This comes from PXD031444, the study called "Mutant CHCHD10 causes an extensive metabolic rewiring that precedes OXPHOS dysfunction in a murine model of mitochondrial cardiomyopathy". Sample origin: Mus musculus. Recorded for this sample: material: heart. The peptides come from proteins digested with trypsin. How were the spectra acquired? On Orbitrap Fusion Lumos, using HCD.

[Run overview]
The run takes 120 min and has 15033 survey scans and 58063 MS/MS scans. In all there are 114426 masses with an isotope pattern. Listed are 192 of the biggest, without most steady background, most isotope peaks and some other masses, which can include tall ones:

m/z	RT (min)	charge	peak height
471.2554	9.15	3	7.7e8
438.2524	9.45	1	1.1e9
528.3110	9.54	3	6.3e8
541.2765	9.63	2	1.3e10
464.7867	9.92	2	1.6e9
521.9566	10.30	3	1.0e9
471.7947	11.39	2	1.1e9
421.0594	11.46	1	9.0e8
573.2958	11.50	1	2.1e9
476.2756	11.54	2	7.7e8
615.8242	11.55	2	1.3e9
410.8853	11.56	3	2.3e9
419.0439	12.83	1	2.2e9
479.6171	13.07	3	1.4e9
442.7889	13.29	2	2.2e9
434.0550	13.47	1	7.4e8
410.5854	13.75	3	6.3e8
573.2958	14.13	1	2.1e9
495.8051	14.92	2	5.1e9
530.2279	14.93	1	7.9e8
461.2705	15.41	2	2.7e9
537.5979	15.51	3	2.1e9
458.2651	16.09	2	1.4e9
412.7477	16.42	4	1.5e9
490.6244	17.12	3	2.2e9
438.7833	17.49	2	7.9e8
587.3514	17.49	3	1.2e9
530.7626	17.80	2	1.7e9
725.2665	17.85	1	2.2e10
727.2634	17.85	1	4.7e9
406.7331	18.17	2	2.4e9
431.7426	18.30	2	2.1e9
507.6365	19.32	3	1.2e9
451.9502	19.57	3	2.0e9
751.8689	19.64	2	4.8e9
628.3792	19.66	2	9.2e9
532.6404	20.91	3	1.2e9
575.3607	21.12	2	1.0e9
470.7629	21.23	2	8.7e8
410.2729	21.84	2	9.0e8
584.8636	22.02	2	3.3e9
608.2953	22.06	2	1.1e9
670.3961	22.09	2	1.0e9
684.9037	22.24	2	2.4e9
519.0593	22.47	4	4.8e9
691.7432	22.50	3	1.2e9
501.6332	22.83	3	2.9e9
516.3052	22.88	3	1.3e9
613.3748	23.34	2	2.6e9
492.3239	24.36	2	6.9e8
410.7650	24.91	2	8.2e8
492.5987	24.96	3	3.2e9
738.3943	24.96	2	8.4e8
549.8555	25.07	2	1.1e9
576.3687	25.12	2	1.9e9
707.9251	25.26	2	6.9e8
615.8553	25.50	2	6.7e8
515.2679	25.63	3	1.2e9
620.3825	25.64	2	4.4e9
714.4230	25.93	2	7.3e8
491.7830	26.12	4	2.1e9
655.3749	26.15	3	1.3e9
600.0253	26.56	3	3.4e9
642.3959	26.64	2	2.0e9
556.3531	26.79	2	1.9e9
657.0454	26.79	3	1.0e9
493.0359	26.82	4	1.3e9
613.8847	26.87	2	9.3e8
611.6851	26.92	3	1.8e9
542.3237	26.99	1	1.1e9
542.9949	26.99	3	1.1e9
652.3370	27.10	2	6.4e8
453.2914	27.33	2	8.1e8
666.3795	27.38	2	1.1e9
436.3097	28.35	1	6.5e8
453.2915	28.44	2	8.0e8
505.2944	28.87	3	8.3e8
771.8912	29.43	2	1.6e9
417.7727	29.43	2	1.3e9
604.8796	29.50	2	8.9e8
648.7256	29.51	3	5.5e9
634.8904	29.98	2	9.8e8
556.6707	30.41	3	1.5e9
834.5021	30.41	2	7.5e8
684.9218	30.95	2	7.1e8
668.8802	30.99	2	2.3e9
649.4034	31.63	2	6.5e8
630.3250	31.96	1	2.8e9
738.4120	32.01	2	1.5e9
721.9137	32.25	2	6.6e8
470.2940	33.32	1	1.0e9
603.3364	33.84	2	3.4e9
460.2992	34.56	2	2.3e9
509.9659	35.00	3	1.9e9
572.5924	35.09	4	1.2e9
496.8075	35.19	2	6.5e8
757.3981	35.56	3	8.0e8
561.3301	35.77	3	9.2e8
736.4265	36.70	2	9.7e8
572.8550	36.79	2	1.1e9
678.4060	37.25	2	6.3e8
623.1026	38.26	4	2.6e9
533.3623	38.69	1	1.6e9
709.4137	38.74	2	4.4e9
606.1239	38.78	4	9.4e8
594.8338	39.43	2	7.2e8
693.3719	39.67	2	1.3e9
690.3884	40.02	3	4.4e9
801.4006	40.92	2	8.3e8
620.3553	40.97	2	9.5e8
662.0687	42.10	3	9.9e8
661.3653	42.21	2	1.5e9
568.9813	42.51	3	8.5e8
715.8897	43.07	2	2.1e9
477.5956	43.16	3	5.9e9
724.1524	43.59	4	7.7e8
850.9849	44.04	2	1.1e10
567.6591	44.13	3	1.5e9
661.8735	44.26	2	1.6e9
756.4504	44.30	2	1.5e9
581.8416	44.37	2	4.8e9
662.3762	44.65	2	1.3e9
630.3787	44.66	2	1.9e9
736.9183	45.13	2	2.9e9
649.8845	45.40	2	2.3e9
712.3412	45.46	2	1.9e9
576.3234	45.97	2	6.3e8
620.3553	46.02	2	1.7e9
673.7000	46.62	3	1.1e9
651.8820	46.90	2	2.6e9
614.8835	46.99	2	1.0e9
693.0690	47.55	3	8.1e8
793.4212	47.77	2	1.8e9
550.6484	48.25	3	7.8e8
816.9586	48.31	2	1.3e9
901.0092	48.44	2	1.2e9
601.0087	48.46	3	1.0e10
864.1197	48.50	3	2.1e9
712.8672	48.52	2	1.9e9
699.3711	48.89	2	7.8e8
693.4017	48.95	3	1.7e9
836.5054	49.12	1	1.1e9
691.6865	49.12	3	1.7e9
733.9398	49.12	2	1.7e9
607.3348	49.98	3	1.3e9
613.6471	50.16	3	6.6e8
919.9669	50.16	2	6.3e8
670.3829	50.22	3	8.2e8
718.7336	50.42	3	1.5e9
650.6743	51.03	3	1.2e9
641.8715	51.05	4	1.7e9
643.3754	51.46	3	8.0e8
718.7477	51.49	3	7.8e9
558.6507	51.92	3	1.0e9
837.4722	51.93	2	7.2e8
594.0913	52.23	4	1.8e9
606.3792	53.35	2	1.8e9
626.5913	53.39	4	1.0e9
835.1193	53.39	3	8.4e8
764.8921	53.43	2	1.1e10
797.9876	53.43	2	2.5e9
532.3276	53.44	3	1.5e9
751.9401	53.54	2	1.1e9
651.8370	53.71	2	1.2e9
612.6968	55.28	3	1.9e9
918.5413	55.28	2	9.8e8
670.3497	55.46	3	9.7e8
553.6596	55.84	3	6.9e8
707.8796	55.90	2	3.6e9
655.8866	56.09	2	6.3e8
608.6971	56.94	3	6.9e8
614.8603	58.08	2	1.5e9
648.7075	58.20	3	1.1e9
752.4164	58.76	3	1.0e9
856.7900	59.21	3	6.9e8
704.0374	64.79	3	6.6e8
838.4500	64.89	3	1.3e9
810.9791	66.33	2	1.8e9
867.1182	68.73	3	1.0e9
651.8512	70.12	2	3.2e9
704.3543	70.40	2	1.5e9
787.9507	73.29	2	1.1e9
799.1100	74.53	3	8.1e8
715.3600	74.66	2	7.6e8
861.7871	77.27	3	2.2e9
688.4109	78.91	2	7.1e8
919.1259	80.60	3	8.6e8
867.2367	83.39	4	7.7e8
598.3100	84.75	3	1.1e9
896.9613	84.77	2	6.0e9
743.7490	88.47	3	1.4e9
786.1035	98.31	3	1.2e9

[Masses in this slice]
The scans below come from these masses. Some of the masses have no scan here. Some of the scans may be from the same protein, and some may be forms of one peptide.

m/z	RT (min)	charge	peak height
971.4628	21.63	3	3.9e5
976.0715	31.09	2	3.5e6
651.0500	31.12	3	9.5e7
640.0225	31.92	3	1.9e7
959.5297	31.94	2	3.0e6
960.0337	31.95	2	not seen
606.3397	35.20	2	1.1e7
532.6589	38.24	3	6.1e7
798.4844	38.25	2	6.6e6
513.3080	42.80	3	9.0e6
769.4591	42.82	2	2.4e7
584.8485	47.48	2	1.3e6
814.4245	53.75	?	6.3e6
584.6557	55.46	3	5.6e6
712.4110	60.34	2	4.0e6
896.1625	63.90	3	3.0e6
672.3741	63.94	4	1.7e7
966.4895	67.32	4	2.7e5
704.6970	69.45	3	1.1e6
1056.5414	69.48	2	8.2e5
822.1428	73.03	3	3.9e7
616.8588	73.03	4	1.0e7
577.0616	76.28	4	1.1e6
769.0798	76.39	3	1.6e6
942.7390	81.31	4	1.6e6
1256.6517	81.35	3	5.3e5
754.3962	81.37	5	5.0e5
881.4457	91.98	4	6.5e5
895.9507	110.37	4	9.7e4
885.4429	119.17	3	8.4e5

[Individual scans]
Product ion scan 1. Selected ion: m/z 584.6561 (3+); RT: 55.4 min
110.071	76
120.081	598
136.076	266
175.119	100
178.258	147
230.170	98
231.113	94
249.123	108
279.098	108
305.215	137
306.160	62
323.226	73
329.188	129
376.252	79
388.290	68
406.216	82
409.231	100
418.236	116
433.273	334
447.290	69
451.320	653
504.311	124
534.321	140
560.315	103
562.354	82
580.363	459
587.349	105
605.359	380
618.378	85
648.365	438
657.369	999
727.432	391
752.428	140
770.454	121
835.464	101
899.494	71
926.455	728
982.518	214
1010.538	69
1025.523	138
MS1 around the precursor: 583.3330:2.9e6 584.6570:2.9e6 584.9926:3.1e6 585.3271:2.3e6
Fragment ions: {"120.081": "immonium F", "136.076": "immonium Y", "279.098": "internal YD", "305.215": "cleaved tag", "433.273": "b1", "451.320": "y1", "534.321": "b2", "562.354": "y2-H2O", "580.363": "y2", "648.365": "b3", "727.432": "y3", "926.455": "b5", "1025.523": "b6"}
Proposed peptide: [TMTpro]-QTNYDVFEK[TMTpro], firm

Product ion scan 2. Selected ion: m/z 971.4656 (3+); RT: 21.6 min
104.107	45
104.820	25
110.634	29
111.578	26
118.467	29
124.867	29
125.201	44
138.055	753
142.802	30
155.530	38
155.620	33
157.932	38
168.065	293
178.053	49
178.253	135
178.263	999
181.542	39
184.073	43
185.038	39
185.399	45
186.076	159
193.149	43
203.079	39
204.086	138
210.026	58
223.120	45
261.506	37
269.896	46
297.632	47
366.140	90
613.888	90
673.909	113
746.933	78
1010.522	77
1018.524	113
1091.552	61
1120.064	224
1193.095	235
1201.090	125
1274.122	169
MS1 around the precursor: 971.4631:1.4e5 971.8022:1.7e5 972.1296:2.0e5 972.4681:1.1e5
Fragment ions: nothing assigned
Proposed peptide: none found

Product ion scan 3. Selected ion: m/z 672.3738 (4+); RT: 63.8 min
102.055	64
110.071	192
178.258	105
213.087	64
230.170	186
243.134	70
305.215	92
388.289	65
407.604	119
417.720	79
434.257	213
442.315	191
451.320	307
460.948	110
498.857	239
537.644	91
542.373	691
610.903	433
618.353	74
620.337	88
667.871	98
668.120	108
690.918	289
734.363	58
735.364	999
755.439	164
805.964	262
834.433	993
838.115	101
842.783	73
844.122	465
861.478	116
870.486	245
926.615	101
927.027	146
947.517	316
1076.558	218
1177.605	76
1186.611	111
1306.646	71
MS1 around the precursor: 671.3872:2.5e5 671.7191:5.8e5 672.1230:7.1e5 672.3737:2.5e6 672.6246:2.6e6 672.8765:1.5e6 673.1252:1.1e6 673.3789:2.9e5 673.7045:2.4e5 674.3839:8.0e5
Fragment ions: {"102.055": "immonium E", "110.071": "immonium H", "243.134": "internal LE", "305.215": "cleaved tag", "407.604": "y5(3+)", "434.257": "b1", "442.315": "y2(2+)", "451.320": "y1", "460.948": "y6(3+)", "498.857": "y3(2+)", "537.644": "y8(3+)", "542.373": "y4(2+)", "610.903": "y5(2+)", "618.353": "y10(3+)", "620.337": "b2", "667.871": "p-H2O(4+)", "668.120": "p-NH3(4+)", "690.918": "y6(2+)", "735.364": "b3", "755.439": "y7(2+)", "805.964": "y8(2+)", "834.433": "b4", "861.478": "y9-H2O(2+)", "870.486": "y9(2+)", "927.027": "y10(2+)", "947.517": "b5", "1076.558": "b6", "1177.605": "b7", "1306.646": "b8"}
Proposed peptide: [TMTpro]-EWDVLETEC[Carbamidomethyl]HSLK[TMTpro]K[TMTpro], firm

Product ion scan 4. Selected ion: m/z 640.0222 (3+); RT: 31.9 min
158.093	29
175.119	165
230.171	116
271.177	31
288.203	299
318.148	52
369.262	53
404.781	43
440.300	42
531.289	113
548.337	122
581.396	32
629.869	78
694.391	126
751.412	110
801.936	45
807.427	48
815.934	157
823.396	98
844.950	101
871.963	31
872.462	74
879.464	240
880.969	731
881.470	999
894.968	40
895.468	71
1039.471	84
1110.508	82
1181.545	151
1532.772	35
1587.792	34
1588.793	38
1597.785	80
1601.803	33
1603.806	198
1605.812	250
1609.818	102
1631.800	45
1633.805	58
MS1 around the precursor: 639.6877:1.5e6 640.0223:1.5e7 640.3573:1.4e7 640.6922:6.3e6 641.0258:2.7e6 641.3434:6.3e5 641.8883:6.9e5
Fragment ions: {"158.093": "y1-NH3", "175.119": "y1", "271.177": "y2-NH3", "288.203": "y2", "369.262": "b1(2+)", "404.781": "b2(2+)", "440.300": "b3(2+)", "531.289": "y4", "548.337": "b5(2+)", "629.869": "b6(2+)", "694.391": "b7(2+)", "751.412": "b8(2+)", "807.427": "b9-NH3(2+)", "815.934": "b9(2+)", "823.396": "y6", "1039.471": "y8", "1110.508": "y9", "1181.545": "y10"}
Proposed peptide: [TMTpro]-K[TMTpro]AASEYENEIR, firm

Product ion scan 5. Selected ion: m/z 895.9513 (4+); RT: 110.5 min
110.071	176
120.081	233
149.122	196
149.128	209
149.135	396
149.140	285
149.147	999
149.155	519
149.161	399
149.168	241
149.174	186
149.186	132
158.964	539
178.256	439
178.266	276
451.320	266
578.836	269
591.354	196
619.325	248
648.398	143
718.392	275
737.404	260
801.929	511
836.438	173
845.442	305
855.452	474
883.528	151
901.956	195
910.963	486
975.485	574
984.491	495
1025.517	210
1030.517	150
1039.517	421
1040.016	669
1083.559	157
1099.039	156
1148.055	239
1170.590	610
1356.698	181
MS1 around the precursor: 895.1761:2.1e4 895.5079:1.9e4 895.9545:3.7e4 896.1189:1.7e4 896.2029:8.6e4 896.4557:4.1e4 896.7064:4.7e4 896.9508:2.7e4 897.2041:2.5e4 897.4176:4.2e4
Fragment ions: {"110.071": "immonium H", "120.081": "immonium F", "578.836": "b8(2+)", "619.325": "y5", "718.392": "y6", "737.404": "b11(2+)", "801.929": "b12(2+)", "836.438": "b13-H2O(2+)", "845.442": "b13(2+)", "855.452": "y7", "901.956": "b14-H2O(2+)", "910.963": "b14(2+)", "975.485": "b15(2+)", "984.491": "y8", "1030.517": "b16-H2O(2+)", "1039.517": "b16(2+)", "1040.016": "b16(2+) M+1", "1083.559": "y9", "1148.055": "b18-NH3(2+)", "1170.590": "y10", "1356.698": "y12"}
Proposed peptide: [TMTpro]-VELAGRPEPGYESMEQFSVSVEHVAEMLR, firm

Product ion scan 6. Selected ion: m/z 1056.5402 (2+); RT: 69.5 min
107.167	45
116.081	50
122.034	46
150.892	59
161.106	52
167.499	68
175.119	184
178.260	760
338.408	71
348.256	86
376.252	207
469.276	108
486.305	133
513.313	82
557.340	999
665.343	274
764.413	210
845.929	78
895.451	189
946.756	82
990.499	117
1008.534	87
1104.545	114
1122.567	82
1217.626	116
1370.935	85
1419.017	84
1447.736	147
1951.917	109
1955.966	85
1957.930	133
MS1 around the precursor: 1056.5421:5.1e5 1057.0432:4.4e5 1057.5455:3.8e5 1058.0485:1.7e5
Fragment ions: {"175.119": "y1", "348.256": "a1", "376.252": "b1", "469.276": "y4-NH3", "486.305": "y4", "557.340": "y5", "665.343": "b4", "764.413": "b5", "895.451": "b6", "990.499": "y10", "1008.534": "b7", "1104.545": "y11", "1217.626": "y12", "1447.736": "y14"}
Proposed peptide: [TMTpro]-ASSDVMLNGFGGDAPTLR, firm

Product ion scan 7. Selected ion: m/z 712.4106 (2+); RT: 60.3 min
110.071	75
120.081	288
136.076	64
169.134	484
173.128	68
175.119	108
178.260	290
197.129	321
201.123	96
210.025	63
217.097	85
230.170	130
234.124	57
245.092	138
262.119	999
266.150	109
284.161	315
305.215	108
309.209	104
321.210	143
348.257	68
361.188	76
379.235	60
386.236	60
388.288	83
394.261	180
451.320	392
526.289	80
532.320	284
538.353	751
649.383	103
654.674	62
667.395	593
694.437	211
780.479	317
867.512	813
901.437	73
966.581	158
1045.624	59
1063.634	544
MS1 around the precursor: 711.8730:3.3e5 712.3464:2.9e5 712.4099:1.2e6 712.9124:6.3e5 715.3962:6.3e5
Fragment ions: {"120.081": "immonium F", "169.134": "internal VP-CO", "173.128": "internal SL-CO", "197.129": "internal VP", "201.123": "internal SL", "234.124": "a2", "245.092": "b2-NH3", "262.119": "b2", "266.150": "internal PVS-H2O", "284.161": "internal PVS", "305.215": "cleaved tag", "361.188": "b3", "451.320": "y1", "526.289": "internal PVSLE", "532.320": "y7(2+)", "538.353": "y2", "649.383": "y3-H2O", "667.395": "y3", "780.479": "y4", "867.512": "y5", "966.581": "y6", "1045.624": "y7-H2O", "1063.634": "y7"}
Proposed peptide: FNVPVSLESK[TMTpro], firm

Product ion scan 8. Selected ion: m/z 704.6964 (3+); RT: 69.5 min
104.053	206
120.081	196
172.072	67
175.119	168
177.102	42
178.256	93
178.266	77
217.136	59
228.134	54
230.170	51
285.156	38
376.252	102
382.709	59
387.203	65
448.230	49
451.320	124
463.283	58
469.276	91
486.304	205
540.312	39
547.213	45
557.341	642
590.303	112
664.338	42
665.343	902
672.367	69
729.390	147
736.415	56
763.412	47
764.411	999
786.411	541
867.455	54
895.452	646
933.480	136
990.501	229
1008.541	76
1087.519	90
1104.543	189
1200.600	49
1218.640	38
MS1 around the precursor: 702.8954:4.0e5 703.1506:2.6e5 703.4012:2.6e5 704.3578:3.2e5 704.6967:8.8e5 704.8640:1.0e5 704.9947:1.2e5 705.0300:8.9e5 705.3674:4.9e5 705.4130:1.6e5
The same neutral mass as scan 6, at another charge and at about the same time. Recurring here: that scan's b5, b6, b7, y1, y4, y5, y10 and y11.
Fragment ions: {"104.053": "immonium M", "120.081": "immonium F", "172.072": "internal NG", "175.119": "y1", "228.134": "internal LN", "285.156": "internal LNG", "376.252": "b1", "463.283": "b2", "469.276": "y4-NH3", "486.304": "y4", "540.312": "y5-NH3", "557.341": "y5", "665.343": "b4", "672.367": "y6", "729.390": "y7", "736.415": "a5", "764.411": "b5", "786.411": "y8", "867.455": "a6", "895.452": "b6", "933.480": "y9", "990.501": "y10", "1008.541": "b7", "1087.519": "y11-NH3", "1104.543": "y11", "1200.600": "y12-NH3"}
Proposed peptide: [TMTpro]-ASSDVMLNGFGGDAPTLR, firm

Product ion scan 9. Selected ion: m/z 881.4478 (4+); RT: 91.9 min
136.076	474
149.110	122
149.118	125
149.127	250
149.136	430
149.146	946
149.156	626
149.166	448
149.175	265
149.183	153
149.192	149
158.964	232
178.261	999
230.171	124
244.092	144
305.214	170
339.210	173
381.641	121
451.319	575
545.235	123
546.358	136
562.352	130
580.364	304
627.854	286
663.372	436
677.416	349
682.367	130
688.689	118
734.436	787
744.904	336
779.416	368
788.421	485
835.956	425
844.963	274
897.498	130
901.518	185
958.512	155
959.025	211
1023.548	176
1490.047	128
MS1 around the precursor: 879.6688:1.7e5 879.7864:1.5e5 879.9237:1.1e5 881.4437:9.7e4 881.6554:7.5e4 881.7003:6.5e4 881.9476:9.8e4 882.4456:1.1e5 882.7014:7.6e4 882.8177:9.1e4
Fragment ions: {"136.076": "immonium Y", "244.092": "internal NE", "305.214": "cleaved tag", "339.210": "y3(2+)", "451.319": "y1", "562.352": "y2-H2O", "580.364": "y2", "627.854": "b5(2+)", "663.372": "b6(2+)", "677.416": "y3", "734.436": "y4", "744.904": "b7(2+)", "779.416": "b8-H2O(2+)", "788.421": "b8(2+)", "835.956": "b9-H2O(2+)", "844.963": "b9(2+)", "897.498": "y5"}
Proposed peptide: [TMTpro]-K[TMTpro]C[Carbamidomethyl]VEEAYSLLNEYGDDMYGPEK[TMTpro], firm

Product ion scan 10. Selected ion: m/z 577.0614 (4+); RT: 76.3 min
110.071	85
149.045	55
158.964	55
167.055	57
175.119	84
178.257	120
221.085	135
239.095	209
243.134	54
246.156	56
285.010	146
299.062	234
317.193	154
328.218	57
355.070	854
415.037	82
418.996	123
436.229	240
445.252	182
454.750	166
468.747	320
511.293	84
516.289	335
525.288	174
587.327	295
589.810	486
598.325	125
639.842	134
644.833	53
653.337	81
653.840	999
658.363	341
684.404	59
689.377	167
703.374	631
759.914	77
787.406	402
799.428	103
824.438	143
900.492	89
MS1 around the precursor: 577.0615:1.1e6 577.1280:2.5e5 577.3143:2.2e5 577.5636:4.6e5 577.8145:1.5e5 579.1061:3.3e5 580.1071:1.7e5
Fragment ions: {"110.071": "immonium H", "175.119": "y1", "243.134": "internal LE", "246.156": "y2", "317.193": "y3", "436.229": "b8(3+)", "445.252": "y4", "468.747": "b5(2+)", "516.289": "y5", "525.288": "b6(2+)", "587.327": "y6", "589.810": "b7(2+)", "644.833": "b8-H2O(2+)", "653.840": "b8(2+)", "658.363": "y7", "684.404": "b3", "703.374": "b9(2+)", "759.914": "b10(2+)", "787.406": "y8", "799.428": "b4", "824.438": "b11(2+)", "900.492": "y9"}
Proposed peptide: [TMTpro]-LHEDHLEQVLEAAAQAAR, firm

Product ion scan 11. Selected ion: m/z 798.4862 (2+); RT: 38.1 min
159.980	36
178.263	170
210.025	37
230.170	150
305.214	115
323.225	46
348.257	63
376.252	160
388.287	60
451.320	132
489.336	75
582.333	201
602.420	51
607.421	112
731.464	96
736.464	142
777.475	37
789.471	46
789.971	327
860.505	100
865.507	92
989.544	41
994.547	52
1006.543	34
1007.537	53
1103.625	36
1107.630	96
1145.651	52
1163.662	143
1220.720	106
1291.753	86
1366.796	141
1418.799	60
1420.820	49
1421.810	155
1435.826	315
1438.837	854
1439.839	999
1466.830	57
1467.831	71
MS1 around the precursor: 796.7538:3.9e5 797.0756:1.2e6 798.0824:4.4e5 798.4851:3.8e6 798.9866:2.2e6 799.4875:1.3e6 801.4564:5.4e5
Fragment ions: {"305.214": "cleaved tag", "348.257": "a1", "376.252": "b1", "451.320": "y1", "489.336": "b2", "602.420": "b3", "607.421": "y2", "731.464": "b4", "736.464": "y3", "789.971": "p-NH3(2+)", "860.505": "b5", "865.507": "y4", "989.544": "b6", "994.547": "y5", "1107.630": "y6", "1145.651": "b7", "1220.720": "y7"}
Proposed peptide: [TMTpro]-ALLEEERK[TMTpro], firm

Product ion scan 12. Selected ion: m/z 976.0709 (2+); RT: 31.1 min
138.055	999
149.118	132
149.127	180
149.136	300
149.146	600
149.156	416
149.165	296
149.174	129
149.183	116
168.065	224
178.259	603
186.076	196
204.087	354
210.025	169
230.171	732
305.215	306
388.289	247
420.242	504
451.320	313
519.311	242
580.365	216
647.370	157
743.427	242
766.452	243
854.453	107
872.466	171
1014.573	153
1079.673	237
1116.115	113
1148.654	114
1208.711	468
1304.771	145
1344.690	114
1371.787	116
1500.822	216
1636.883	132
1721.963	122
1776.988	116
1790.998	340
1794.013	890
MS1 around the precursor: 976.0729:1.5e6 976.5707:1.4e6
Fragment ions: {"305.215": "cleaved tag", "420.242": "b1", "451.320": "y1", "519.311": "b2", "580.365": "y2", "647.370": "b3", "743.427": "y3", "766.452": "y7(2+)", "854.453": "y4-H2O", "872.466": "y4", "1079.673": "b4", "1208.711": "b5", "1304.771": "y5", "1371.787": "b6", "1500.822": "b7"}
Proposed peptide: [TMTpro]-DVQK[TMTpro]EYEK[TMTpro], firm

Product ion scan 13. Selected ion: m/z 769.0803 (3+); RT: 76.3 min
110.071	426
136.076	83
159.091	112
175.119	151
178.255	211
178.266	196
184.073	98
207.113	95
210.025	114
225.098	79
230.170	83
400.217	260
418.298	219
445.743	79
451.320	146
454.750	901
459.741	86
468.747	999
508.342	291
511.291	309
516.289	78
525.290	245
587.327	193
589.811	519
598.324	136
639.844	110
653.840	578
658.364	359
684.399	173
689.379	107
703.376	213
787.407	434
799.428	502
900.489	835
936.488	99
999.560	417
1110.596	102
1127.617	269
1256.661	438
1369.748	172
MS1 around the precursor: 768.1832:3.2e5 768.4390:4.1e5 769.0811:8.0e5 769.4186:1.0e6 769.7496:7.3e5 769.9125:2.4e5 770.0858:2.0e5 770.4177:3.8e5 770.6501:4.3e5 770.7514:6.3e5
The same neutral mass as scan 10, at another charge and at about the same time. Recurring here: that scan's b8(2+), b9(2+), y1, y5, y6, y7, y8 and y9.
Fragment ions: {"110.071": "immonium H", "175.119": "y1", "400.217": "b4(2+)", "418.298": "b1", "459.741": "b5-H2O(2+)", "468.747": "b5(2+)", "516.289": "y5", "525.290": "b6(2+)", "587.327": "y6", "589.811": "b7(2+)", "653.840": "b8(2+)", "658.364": "y7", "684.399": "b3", "703.376": "b9(2+)", "787.407": "y8", "799.428": "b4", "900.489": "y9", "936.488": "b5", "999.560": "y10", "1110.596": "y11-NH3", "1127.617": "y11", "1256.661": "y12", "1369.748": "y13"}
Proposed peptide: [TMTpro]-LHEDHLEQVLEAAAQAAR, firm

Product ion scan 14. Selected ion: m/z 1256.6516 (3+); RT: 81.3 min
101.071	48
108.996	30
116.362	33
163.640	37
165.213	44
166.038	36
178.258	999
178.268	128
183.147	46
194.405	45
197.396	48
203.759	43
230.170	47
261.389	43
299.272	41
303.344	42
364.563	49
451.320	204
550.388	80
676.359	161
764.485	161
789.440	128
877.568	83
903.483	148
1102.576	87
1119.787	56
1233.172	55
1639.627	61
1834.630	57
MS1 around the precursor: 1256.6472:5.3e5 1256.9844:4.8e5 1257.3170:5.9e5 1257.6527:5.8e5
Fragment ions: {"101.071": "immonium Q", "451.320": "y1", "550.388": "y2", "676.359": "b4", "764.485": "y4", "789.440": "b5", "877.568": "y5", "903.483": "b6", "1102.576": "b8"}
Proposed peptide: [TMTpro]-EGANINAQSQNGFTPLYMAAQENHIDVVK[TMTpro], good

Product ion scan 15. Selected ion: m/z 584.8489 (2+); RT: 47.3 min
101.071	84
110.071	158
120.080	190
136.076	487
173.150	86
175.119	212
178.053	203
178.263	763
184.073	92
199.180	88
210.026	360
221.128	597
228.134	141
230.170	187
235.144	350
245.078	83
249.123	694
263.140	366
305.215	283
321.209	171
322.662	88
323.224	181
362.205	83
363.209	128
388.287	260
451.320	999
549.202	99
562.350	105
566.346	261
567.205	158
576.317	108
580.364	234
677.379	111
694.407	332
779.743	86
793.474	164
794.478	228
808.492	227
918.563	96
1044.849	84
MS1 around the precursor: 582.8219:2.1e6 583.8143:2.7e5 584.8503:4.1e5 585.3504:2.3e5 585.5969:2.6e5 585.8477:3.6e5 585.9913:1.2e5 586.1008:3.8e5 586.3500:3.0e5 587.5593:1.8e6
Fragment ions: nothing assigned
Proposed peptide: no peptide assigned

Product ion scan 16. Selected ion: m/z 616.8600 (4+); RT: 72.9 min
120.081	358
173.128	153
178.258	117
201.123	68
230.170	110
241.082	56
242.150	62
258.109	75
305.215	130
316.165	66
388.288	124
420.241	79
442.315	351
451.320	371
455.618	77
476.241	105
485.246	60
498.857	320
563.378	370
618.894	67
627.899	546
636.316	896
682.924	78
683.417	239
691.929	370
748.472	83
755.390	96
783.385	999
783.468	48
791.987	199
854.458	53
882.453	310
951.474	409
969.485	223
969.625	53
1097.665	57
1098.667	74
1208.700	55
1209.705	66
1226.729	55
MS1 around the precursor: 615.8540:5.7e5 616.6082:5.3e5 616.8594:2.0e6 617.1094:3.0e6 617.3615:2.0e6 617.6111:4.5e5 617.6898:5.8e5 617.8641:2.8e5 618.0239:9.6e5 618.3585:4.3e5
Fragment ions: {"120.081": "immonium F", "173.128": "internal SL-CO", "201.123": "internal SL", "242.150": "internal LQ", "258.109": "internal QE", "305.215": "cleaved tag", "420.241": "b1", "442.315": "y2(2+)", "451.320": "y1", "498.857": "y3(2+)", "563.378": "y4(2+)", "618.894": "y5-H2O(2+)", "627.899": "y5(2+)", "636.316": "b3", "682.924": "y6-H2O(2+)", "683.417": "y6-NH3(2+)", "691.929": "y6(2+)", "748.472": "y7(2+)", "755.390": "a4", "783.385": "b4", "783.468": "y8-NH3(2+)", "791.987": "y8(2+)", "854.458": "a5", "882.453": "b5", "951.474": "b6-H2O", "969.485": "b6"}
Proposed peptide: [TMTpro]-DTDFVSLQEELK[TMTpro]K[TMTpro], firm

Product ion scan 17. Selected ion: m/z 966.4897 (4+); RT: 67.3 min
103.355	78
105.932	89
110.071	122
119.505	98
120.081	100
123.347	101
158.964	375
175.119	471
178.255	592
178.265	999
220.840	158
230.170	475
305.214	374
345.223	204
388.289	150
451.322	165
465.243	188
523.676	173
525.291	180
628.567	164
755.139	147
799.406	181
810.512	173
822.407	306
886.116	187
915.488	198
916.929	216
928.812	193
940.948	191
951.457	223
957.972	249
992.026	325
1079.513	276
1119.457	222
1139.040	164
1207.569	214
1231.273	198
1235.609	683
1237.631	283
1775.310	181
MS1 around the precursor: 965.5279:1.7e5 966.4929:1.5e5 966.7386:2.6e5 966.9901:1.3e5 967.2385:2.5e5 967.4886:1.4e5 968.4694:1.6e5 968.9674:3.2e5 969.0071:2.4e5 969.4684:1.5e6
Fragment ions: {"120.081": "immonium F", "175.119": "y1", "305.214": "cleaved tag", "345.223": "y3", "465.243": "b1", "822.407": "y7", "886.116": "b14(3+)", "915.488": "y18(3+)", "928.812": "b15(3+)", "940.948": "b10(2+)", "951.457": "y8", "992.026": "y14(2+)", "1079.513": "y9", "1119.457": "b6", "1207.569": "y10"}
Proposed peptide: [TMTpro]-C[Carbamidomethyl]FC[Carbamidomethyl]MTDDK[TMTpro]VDK[TMTpro]TLEQQENFSEVAR, good

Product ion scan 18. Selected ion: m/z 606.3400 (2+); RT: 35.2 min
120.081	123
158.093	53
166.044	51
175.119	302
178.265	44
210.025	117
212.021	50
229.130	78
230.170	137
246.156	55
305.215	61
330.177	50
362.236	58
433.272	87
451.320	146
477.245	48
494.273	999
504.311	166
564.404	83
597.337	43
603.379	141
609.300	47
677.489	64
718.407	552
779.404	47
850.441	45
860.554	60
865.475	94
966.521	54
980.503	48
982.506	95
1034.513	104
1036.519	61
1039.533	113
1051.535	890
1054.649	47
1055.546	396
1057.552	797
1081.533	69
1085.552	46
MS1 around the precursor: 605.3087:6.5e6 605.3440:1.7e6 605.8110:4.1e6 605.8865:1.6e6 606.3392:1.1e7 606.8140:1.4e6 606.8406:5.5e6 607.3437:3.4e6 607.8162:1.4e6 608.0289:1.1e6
Fragment ions: {"120.081": "immonium F", "158.093": "y1-NH3", "175.119": "y1", "229.130": "y2-NH3", "246.156": "y2", "305.215": "cleaved tag", "330.177": "y3-NH3", "362.236": "b1", "433.272": "b2", "477.245": "y4-NH3", "494.273": "y4", "504.311": "b3", "597.337": "p-H2O(2+)", "603.379": "b4", "609.300": "y5", "718.407": "b5", "779.404": "y7", "850.441": "y8", "865.475": "b6", "966.521": "b7"}
Proposed peptide: [TMTpro]-GAAVDFTAR, firm

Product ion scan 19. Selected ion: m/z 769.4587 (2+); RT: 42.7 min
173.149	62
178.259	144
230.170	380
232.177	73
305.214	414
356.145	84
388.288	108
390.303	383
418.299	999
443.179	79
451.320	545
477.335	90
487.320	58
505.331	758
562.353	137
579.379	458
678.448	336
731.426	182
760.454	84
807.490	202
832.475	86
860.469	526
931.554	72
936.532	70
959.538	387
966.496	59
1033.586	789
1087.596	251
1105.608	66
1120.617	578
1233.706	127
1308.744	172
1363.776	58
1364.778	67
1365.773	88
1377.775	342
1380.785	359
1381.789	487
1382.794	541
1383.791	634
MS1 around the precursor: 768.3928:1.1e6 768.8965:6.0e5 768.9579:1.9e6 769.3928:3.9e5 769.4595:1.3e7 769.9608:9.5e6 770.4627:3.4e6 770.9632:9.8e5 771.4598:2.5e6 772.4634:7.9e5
Fragment ions: {"305.214": "cleaved tag", "356.145": "internal PEE", "390.303": "a1", "418.299": "b1", "443.179": "internal SPEE", "451.320": "y1", "477.335": "a2", "487.320": "b2-H2O", "505.331": "b2", "562.353": "y2-NH3", "579.379": "y2", "678.448": "y3", "731.426": "b4", "760.454": "p-H2O(2+)", "807.490": "y4", "832.475": "a5", "860.469": "b5", "936.532": "y5", "959.538": "b6", "1033.586": "y6", "1087.596": "b7", "1120.617": "y7"}
Proposed peptide: [TMTpro]-LSPEEVQK[TMTpro], firm

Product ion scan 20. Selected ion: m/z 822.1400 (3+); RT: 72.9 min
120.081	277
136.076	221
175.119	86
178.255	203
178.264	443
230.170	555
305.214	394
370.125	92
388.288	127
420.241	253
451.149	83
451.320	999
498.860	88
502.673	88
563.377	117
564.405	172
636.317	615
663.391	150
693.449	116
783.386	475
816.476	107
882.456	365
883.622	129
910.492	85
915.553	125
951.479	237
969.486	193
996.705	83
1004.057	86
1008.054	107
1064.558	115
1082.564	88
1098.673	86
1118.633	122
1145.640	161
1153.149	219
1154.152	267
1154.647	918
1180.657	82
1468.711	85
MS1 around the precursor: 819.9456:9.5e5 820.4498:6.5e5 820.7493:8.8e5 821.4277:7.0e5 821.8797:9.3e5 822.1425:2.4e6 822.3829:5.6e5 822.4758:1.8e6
The same neutral mass as scan 16, at another charge and at about the same time. Recurring here: scan 16's b1, b3, b4, b5, b6, y1, y3(2+) and y4(2+).
Fragment ions: {"120.081": "immonium F", "305.214": "cleaved tag", "420.241": "b1", "451.320": "y1", "498.860": "y3(2+)", "563.377": "y4(2+)", "636.317": "b3", "783.386": "b4", "882.456": "b5", "883.622": "y2", "951.479": "b6-H2O", "969.486": "b6", "996.705": "y3", "1064.558": "b7-H2O", "1082.564": "b7", "1468.711": "b10"}
Proposed peptide: [TMTpro]-DTDFVSLQEELK[TMTpro]K[TMTpro], firm

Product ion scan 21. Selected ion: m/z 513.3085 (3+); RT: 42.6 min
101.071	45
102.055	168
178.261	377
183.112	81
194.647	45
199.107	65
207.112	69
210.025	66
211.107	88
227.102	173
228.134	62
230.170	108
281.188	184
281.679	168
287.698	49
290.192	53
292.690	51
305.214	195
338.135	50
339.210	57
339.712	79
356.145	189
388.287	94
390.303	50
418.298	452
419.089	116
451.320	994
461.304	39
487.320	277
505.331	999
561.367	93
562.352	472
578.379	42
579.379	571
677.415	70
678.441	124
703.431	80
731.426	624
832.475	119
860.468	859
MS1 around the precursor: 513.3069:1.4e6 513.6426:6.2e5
The same neutral mass as scan 19, in a different charge state and at about the same time. Recurring here: scan 19's b1, b2, b4, b5, y1, y2 and y3.
Fragment ions: {"101.071": "immonium Q", "102.055": "immonium E", "199.107": "internal PE-CO", "227.102": "internal PE", "228.134": "internal VQ", "281.679": "y2-NH3(2+)", "290.192": "y2(2+)", "305.214": "cleaved tag", "338.135": "internal PEE-H2O", "356.145": "internal PEE", "390.303": "a1", "418.298": "b1", "451.320": "y1", "487.320": "b2-H2O", "505.331": "b2", "561.367": "y2-H2O", "562.352": "y2-NH3", "579.379": "y2", "678.441": "y3", "703.431": "a4", "731.426": "b4", "832.475": "a5", "860.468": "b5"}
Proposed peptide: [TMTpro]-LSPEEVQK[TMTpro], firm

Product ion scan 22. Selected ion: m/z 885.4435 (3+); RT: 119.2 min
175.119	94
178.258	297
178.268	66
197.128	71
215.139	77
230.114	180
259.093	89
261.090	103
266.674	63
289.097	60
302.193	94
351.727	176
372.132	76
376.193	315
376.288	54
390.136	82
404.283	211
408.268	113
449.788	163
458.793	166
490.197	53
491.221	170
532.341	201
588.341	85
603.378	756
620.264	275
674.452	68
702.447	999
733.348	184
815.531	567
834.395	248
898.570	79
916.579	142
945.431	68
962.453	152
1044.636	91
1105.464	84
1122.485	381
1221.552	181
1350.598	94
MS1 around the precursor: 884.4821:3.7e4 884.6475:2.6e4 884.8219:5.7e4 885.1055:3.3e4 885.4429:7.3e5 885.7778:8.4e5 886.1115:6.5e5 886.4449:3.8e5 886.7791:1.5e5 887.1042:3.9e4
Fragment ions: {"175.119": "y1", "197.128": "internal IT-H2O", "215.139": "internal IT", "230.114": "internal TQ", "259.093": "internal EE", "261.090": "internal ME", "289.097": "internal C[Carbamidomethyl]Q", "376.193": "y3", "376.288": "a1", "390.136": "internal MEE", "404.283": "b1", "490.197": "internal TQME", "491.221": "y4", "532.341": "b2", "603.378": "b3", "620.264": "y5", "674.452": "a4", "702.447": "b4", "733.348": "y6", "815.531": "b5", "834.395": "y7", "898.570": "b6-H2O", "916.579": "b6", "945.431": "y8-NH3", "962.453": "y8", "1044.636": "b7", "1105.464": "y9-NH3", "1122.485": "y9", "1221.552": "y10", "1350.598": "y11"}
Proposed peptide: [TMTpro]-VQAVITQMEEVC[Carbamidomethyl]QTIEDNSR, firm

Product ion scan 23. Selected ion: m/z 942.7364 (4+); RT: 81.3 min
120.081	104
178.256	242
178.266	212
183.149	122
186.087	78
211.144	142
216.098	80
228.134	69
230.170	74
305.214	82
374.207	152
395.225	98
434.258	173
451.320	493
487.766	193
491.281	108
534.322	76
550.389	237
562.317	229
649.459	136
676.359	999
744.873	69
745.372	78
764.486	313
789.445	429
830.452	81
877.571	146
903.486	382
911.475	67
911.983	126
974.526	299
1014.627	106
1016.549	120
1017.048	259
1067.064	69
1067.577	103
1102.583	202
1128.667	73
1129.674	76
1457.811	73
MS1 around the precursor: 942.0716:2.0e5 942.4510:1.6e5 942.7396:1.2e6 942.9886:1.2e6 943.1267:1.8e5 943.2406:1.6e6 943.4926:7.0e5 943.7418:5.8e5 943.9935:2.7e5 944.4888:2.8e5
Same neutral mass as scan 14, in a different charge state and at about the same time. The peaks in common include scan 14's b4, b5, b6, b8, y1, y2, y4 and y5.
Fragment ions: {"120.081": "immonium F", "183.149": "internal PL-CO", "186.087": "internal AN", "211.144": "internal PL", "216.098": "internal QS", "228.134": "internal NI", "305.214": "cleaved tag", "374.207": "internal PLY", "434.258": "b1", "451.320": "y1", "491.281": "b2", "534.322": "a3", "550.389": "y2", "562.317": "b3", "649.459": "y3", "676.359": "b4", "764.486": "y4", "789.445": "b5", "877.571": "y5", "903.486": "b6", "911.475": "y13(2+)", "911.983": "y13(2+) M+1", "974.526": "b7", "1014.627": "y6", "1016.549": "y15(2+)", "1017.048": "y15(2+) M+1", "1067.064": "y16(2+)", "1102.583": "b8", "1128.667": "y7", "1129.674": "y7 M+1"}
Proposed peptide: [TMTpro]-EGANINAQSQNGFTPLYMAAQENHIDVVK[TMTpro], firm

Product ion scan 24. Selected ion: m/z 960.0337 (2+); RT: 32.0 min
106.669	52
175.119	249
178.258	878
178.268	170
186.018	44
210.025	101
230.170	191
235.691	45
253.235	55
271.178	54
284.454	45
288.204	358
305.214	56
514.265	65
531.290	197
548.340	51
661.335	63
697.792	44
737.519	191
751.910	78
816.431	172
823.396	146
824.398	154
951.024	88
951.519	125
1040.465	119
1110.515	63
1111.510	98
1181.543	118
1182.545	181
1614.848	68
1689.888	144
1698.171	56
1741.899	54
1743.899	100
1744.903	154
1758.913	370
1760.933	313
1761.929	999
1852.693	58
Fragment ions: {"175.119": "y1", "271.178": "y2-NH3", "288.204": "y2", "305.214": "cleaved tag", "514.265": "y4-NH3", "531.290": "y4", "548.340": "b5(2+)", "737.519": "b1", "823.396": "y6", "824.398": "y6 M+1", "951.024": "p-NH3(2+)", "951.519": "p-NH3(2+) M+1", "1110.515": "y9", "1111.510": "y9 M+1", "1181.543": "y10", "1182.545": "y10 M+1"}
Proposed peptide: [TMTpro]-K[TMTpro]AASEYENEIR isolated at M+1, firm

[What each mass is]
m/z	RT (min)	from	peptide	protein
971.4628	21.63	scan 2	unlabelled	-
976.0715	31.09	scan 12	[TMTpro]-DVQK[TMTpro]EYEK[TMTpro]	Slmap
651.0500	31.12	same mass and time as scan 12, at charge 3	[TMTpro]-DVQK[TMTpro]EYEK[TMTpro]	Slmap
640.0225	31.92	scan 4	[TMTpro]-K[TMTpro]AASEYENEIR	Slmap
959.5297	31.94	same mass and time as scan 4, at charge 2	[TMTpro]-K[TMTpro]AASEYENEIR	Slmap
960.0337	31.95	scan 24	[TMTpro]-K[TMTpro]AASEYENEIR isolated at M+1	Slmap
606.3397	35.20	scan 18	[TMTpro]-GAAVDFTAR	Ank2
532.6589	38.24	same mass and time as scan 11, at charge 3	[TMTpro]-ALLEEERK[TMTpro]	Slmap
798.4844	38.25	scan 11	[TMTpro]-ALLEEERK[TMTpro]	Slmap
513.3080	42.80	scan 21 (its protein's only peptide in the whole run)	[TMTpro]-LSPEEVQK[TMTpro]	Pam16 (rests on one peptide)
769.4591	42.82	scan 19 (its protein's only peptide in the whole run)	[TMTpro]-LSPEEVQK[TMTpro]	Pam16 (rests on one peptide)
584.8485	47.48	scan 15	unlabelled	-
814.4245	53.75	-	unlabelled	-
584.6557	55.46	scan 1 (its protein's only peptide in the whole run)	[TMTpro]-QTNYDVFEK[TMTpro]	Mrps15 (rests on one peptide)
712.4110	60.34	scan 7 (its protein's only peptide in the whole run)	FNVPVSLESK[TMTpro]	Sarnp (rests on one peptide)
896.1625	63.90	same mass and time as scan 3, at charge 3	[TMTpro]-EWDVLETEC[Carbamidomethyl]HSLK[TMTpro]K[TMTpro]	Slmap
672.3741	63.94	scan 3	[TMTpro]-EWDVLETEC[Carbamidomethyl]HSLK[TMTpro]K[TMTpro]	Slmap
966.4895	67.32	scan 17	[TMTpro]-C[Carbamidomethyl]FC[Carbamidomethyl]MTDDK[TMTpro]VDK[TMTpro]TLEQQENFSEVAR	Ank2
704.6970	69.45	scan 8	[TMTpro]-ASSDVMLNGFGGDAPTLR	Ank2
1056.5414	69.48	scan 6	[TMTpro]-ASSDVMLNGFGGDAPTLR	Ank2
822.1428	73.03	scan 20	[TMTpro]-DTDFVSLQEELK[TMTpro]K[TMTpro]	Slmap
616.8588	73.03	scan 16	[TMTpro]-DTDFVSLQEELK[TMTpro]K[TMTpro]	Slmap
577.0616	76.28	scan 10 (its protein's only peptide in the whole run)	[TMTpro]-LHEDHLEQVLEAAAQAAR	Exosc4 (rests on one peptide)
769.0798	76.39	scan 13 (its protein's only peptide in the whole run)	[TMTpro]-LHEDHLEQVLEAAAQAAR	Exosc4 (rests on one peptide)
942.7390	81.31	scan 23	[TMTpro]-EGANINAQSQNGFTPLYMAAQENHIDVVK[TMTpro]	Ank2
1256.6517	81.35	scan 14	[TMTpro]-EGANINAQSQNGFTPLYMAAQENHIDVVK[TMTpro]	Ank2
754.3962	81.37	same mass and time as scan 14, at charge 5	[TMTpro]-EGANINAQSQNGFTPLYMAAQENHIDVVK[TMTpro]	Ank2
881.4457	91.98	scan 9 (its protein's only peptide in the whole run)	[TMTpro]-K[TMTpro]C[Carbamidomethyl]VEEAYSLLNEYGDDMYGPEK[TMTpro]	Thumpd1 (rests on one peptide)
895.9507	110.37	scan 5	[TMTpro]-VELAGRPEPGYESMEQFSVSVEHVAEMLR	Trim54
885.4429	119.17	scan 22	[TMTpro]-VQAVITQMEEVC[Carbamidomethyl]QTIEDNSR	Trim54

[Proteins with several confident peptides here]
- Scans 3, 4, 11, 12, 16, 20 and 24: 5 peptides of Sarcolemmal membrane-associated protein (Slmap, Q3URD3). These scans cover residues 542-549, 616-628, 638-648, 682-695 and 766-773 of its 845 residues.
- Scans 5 and 22: 2 peptides of Tripartite motif-containing protein 54 (Trim54, Q9ERP3). These scans cover residues 188-207 and 296-324 of its 366 residues.
- Scans 6, 8, 14, 17, 18 and 23: 4 peptides of Ankyrin-2 (Ank2, Q8C8R3). These scans cover residues 119-147, 256-264, 1209-1226 and 1313-1336 of its 3898 residues.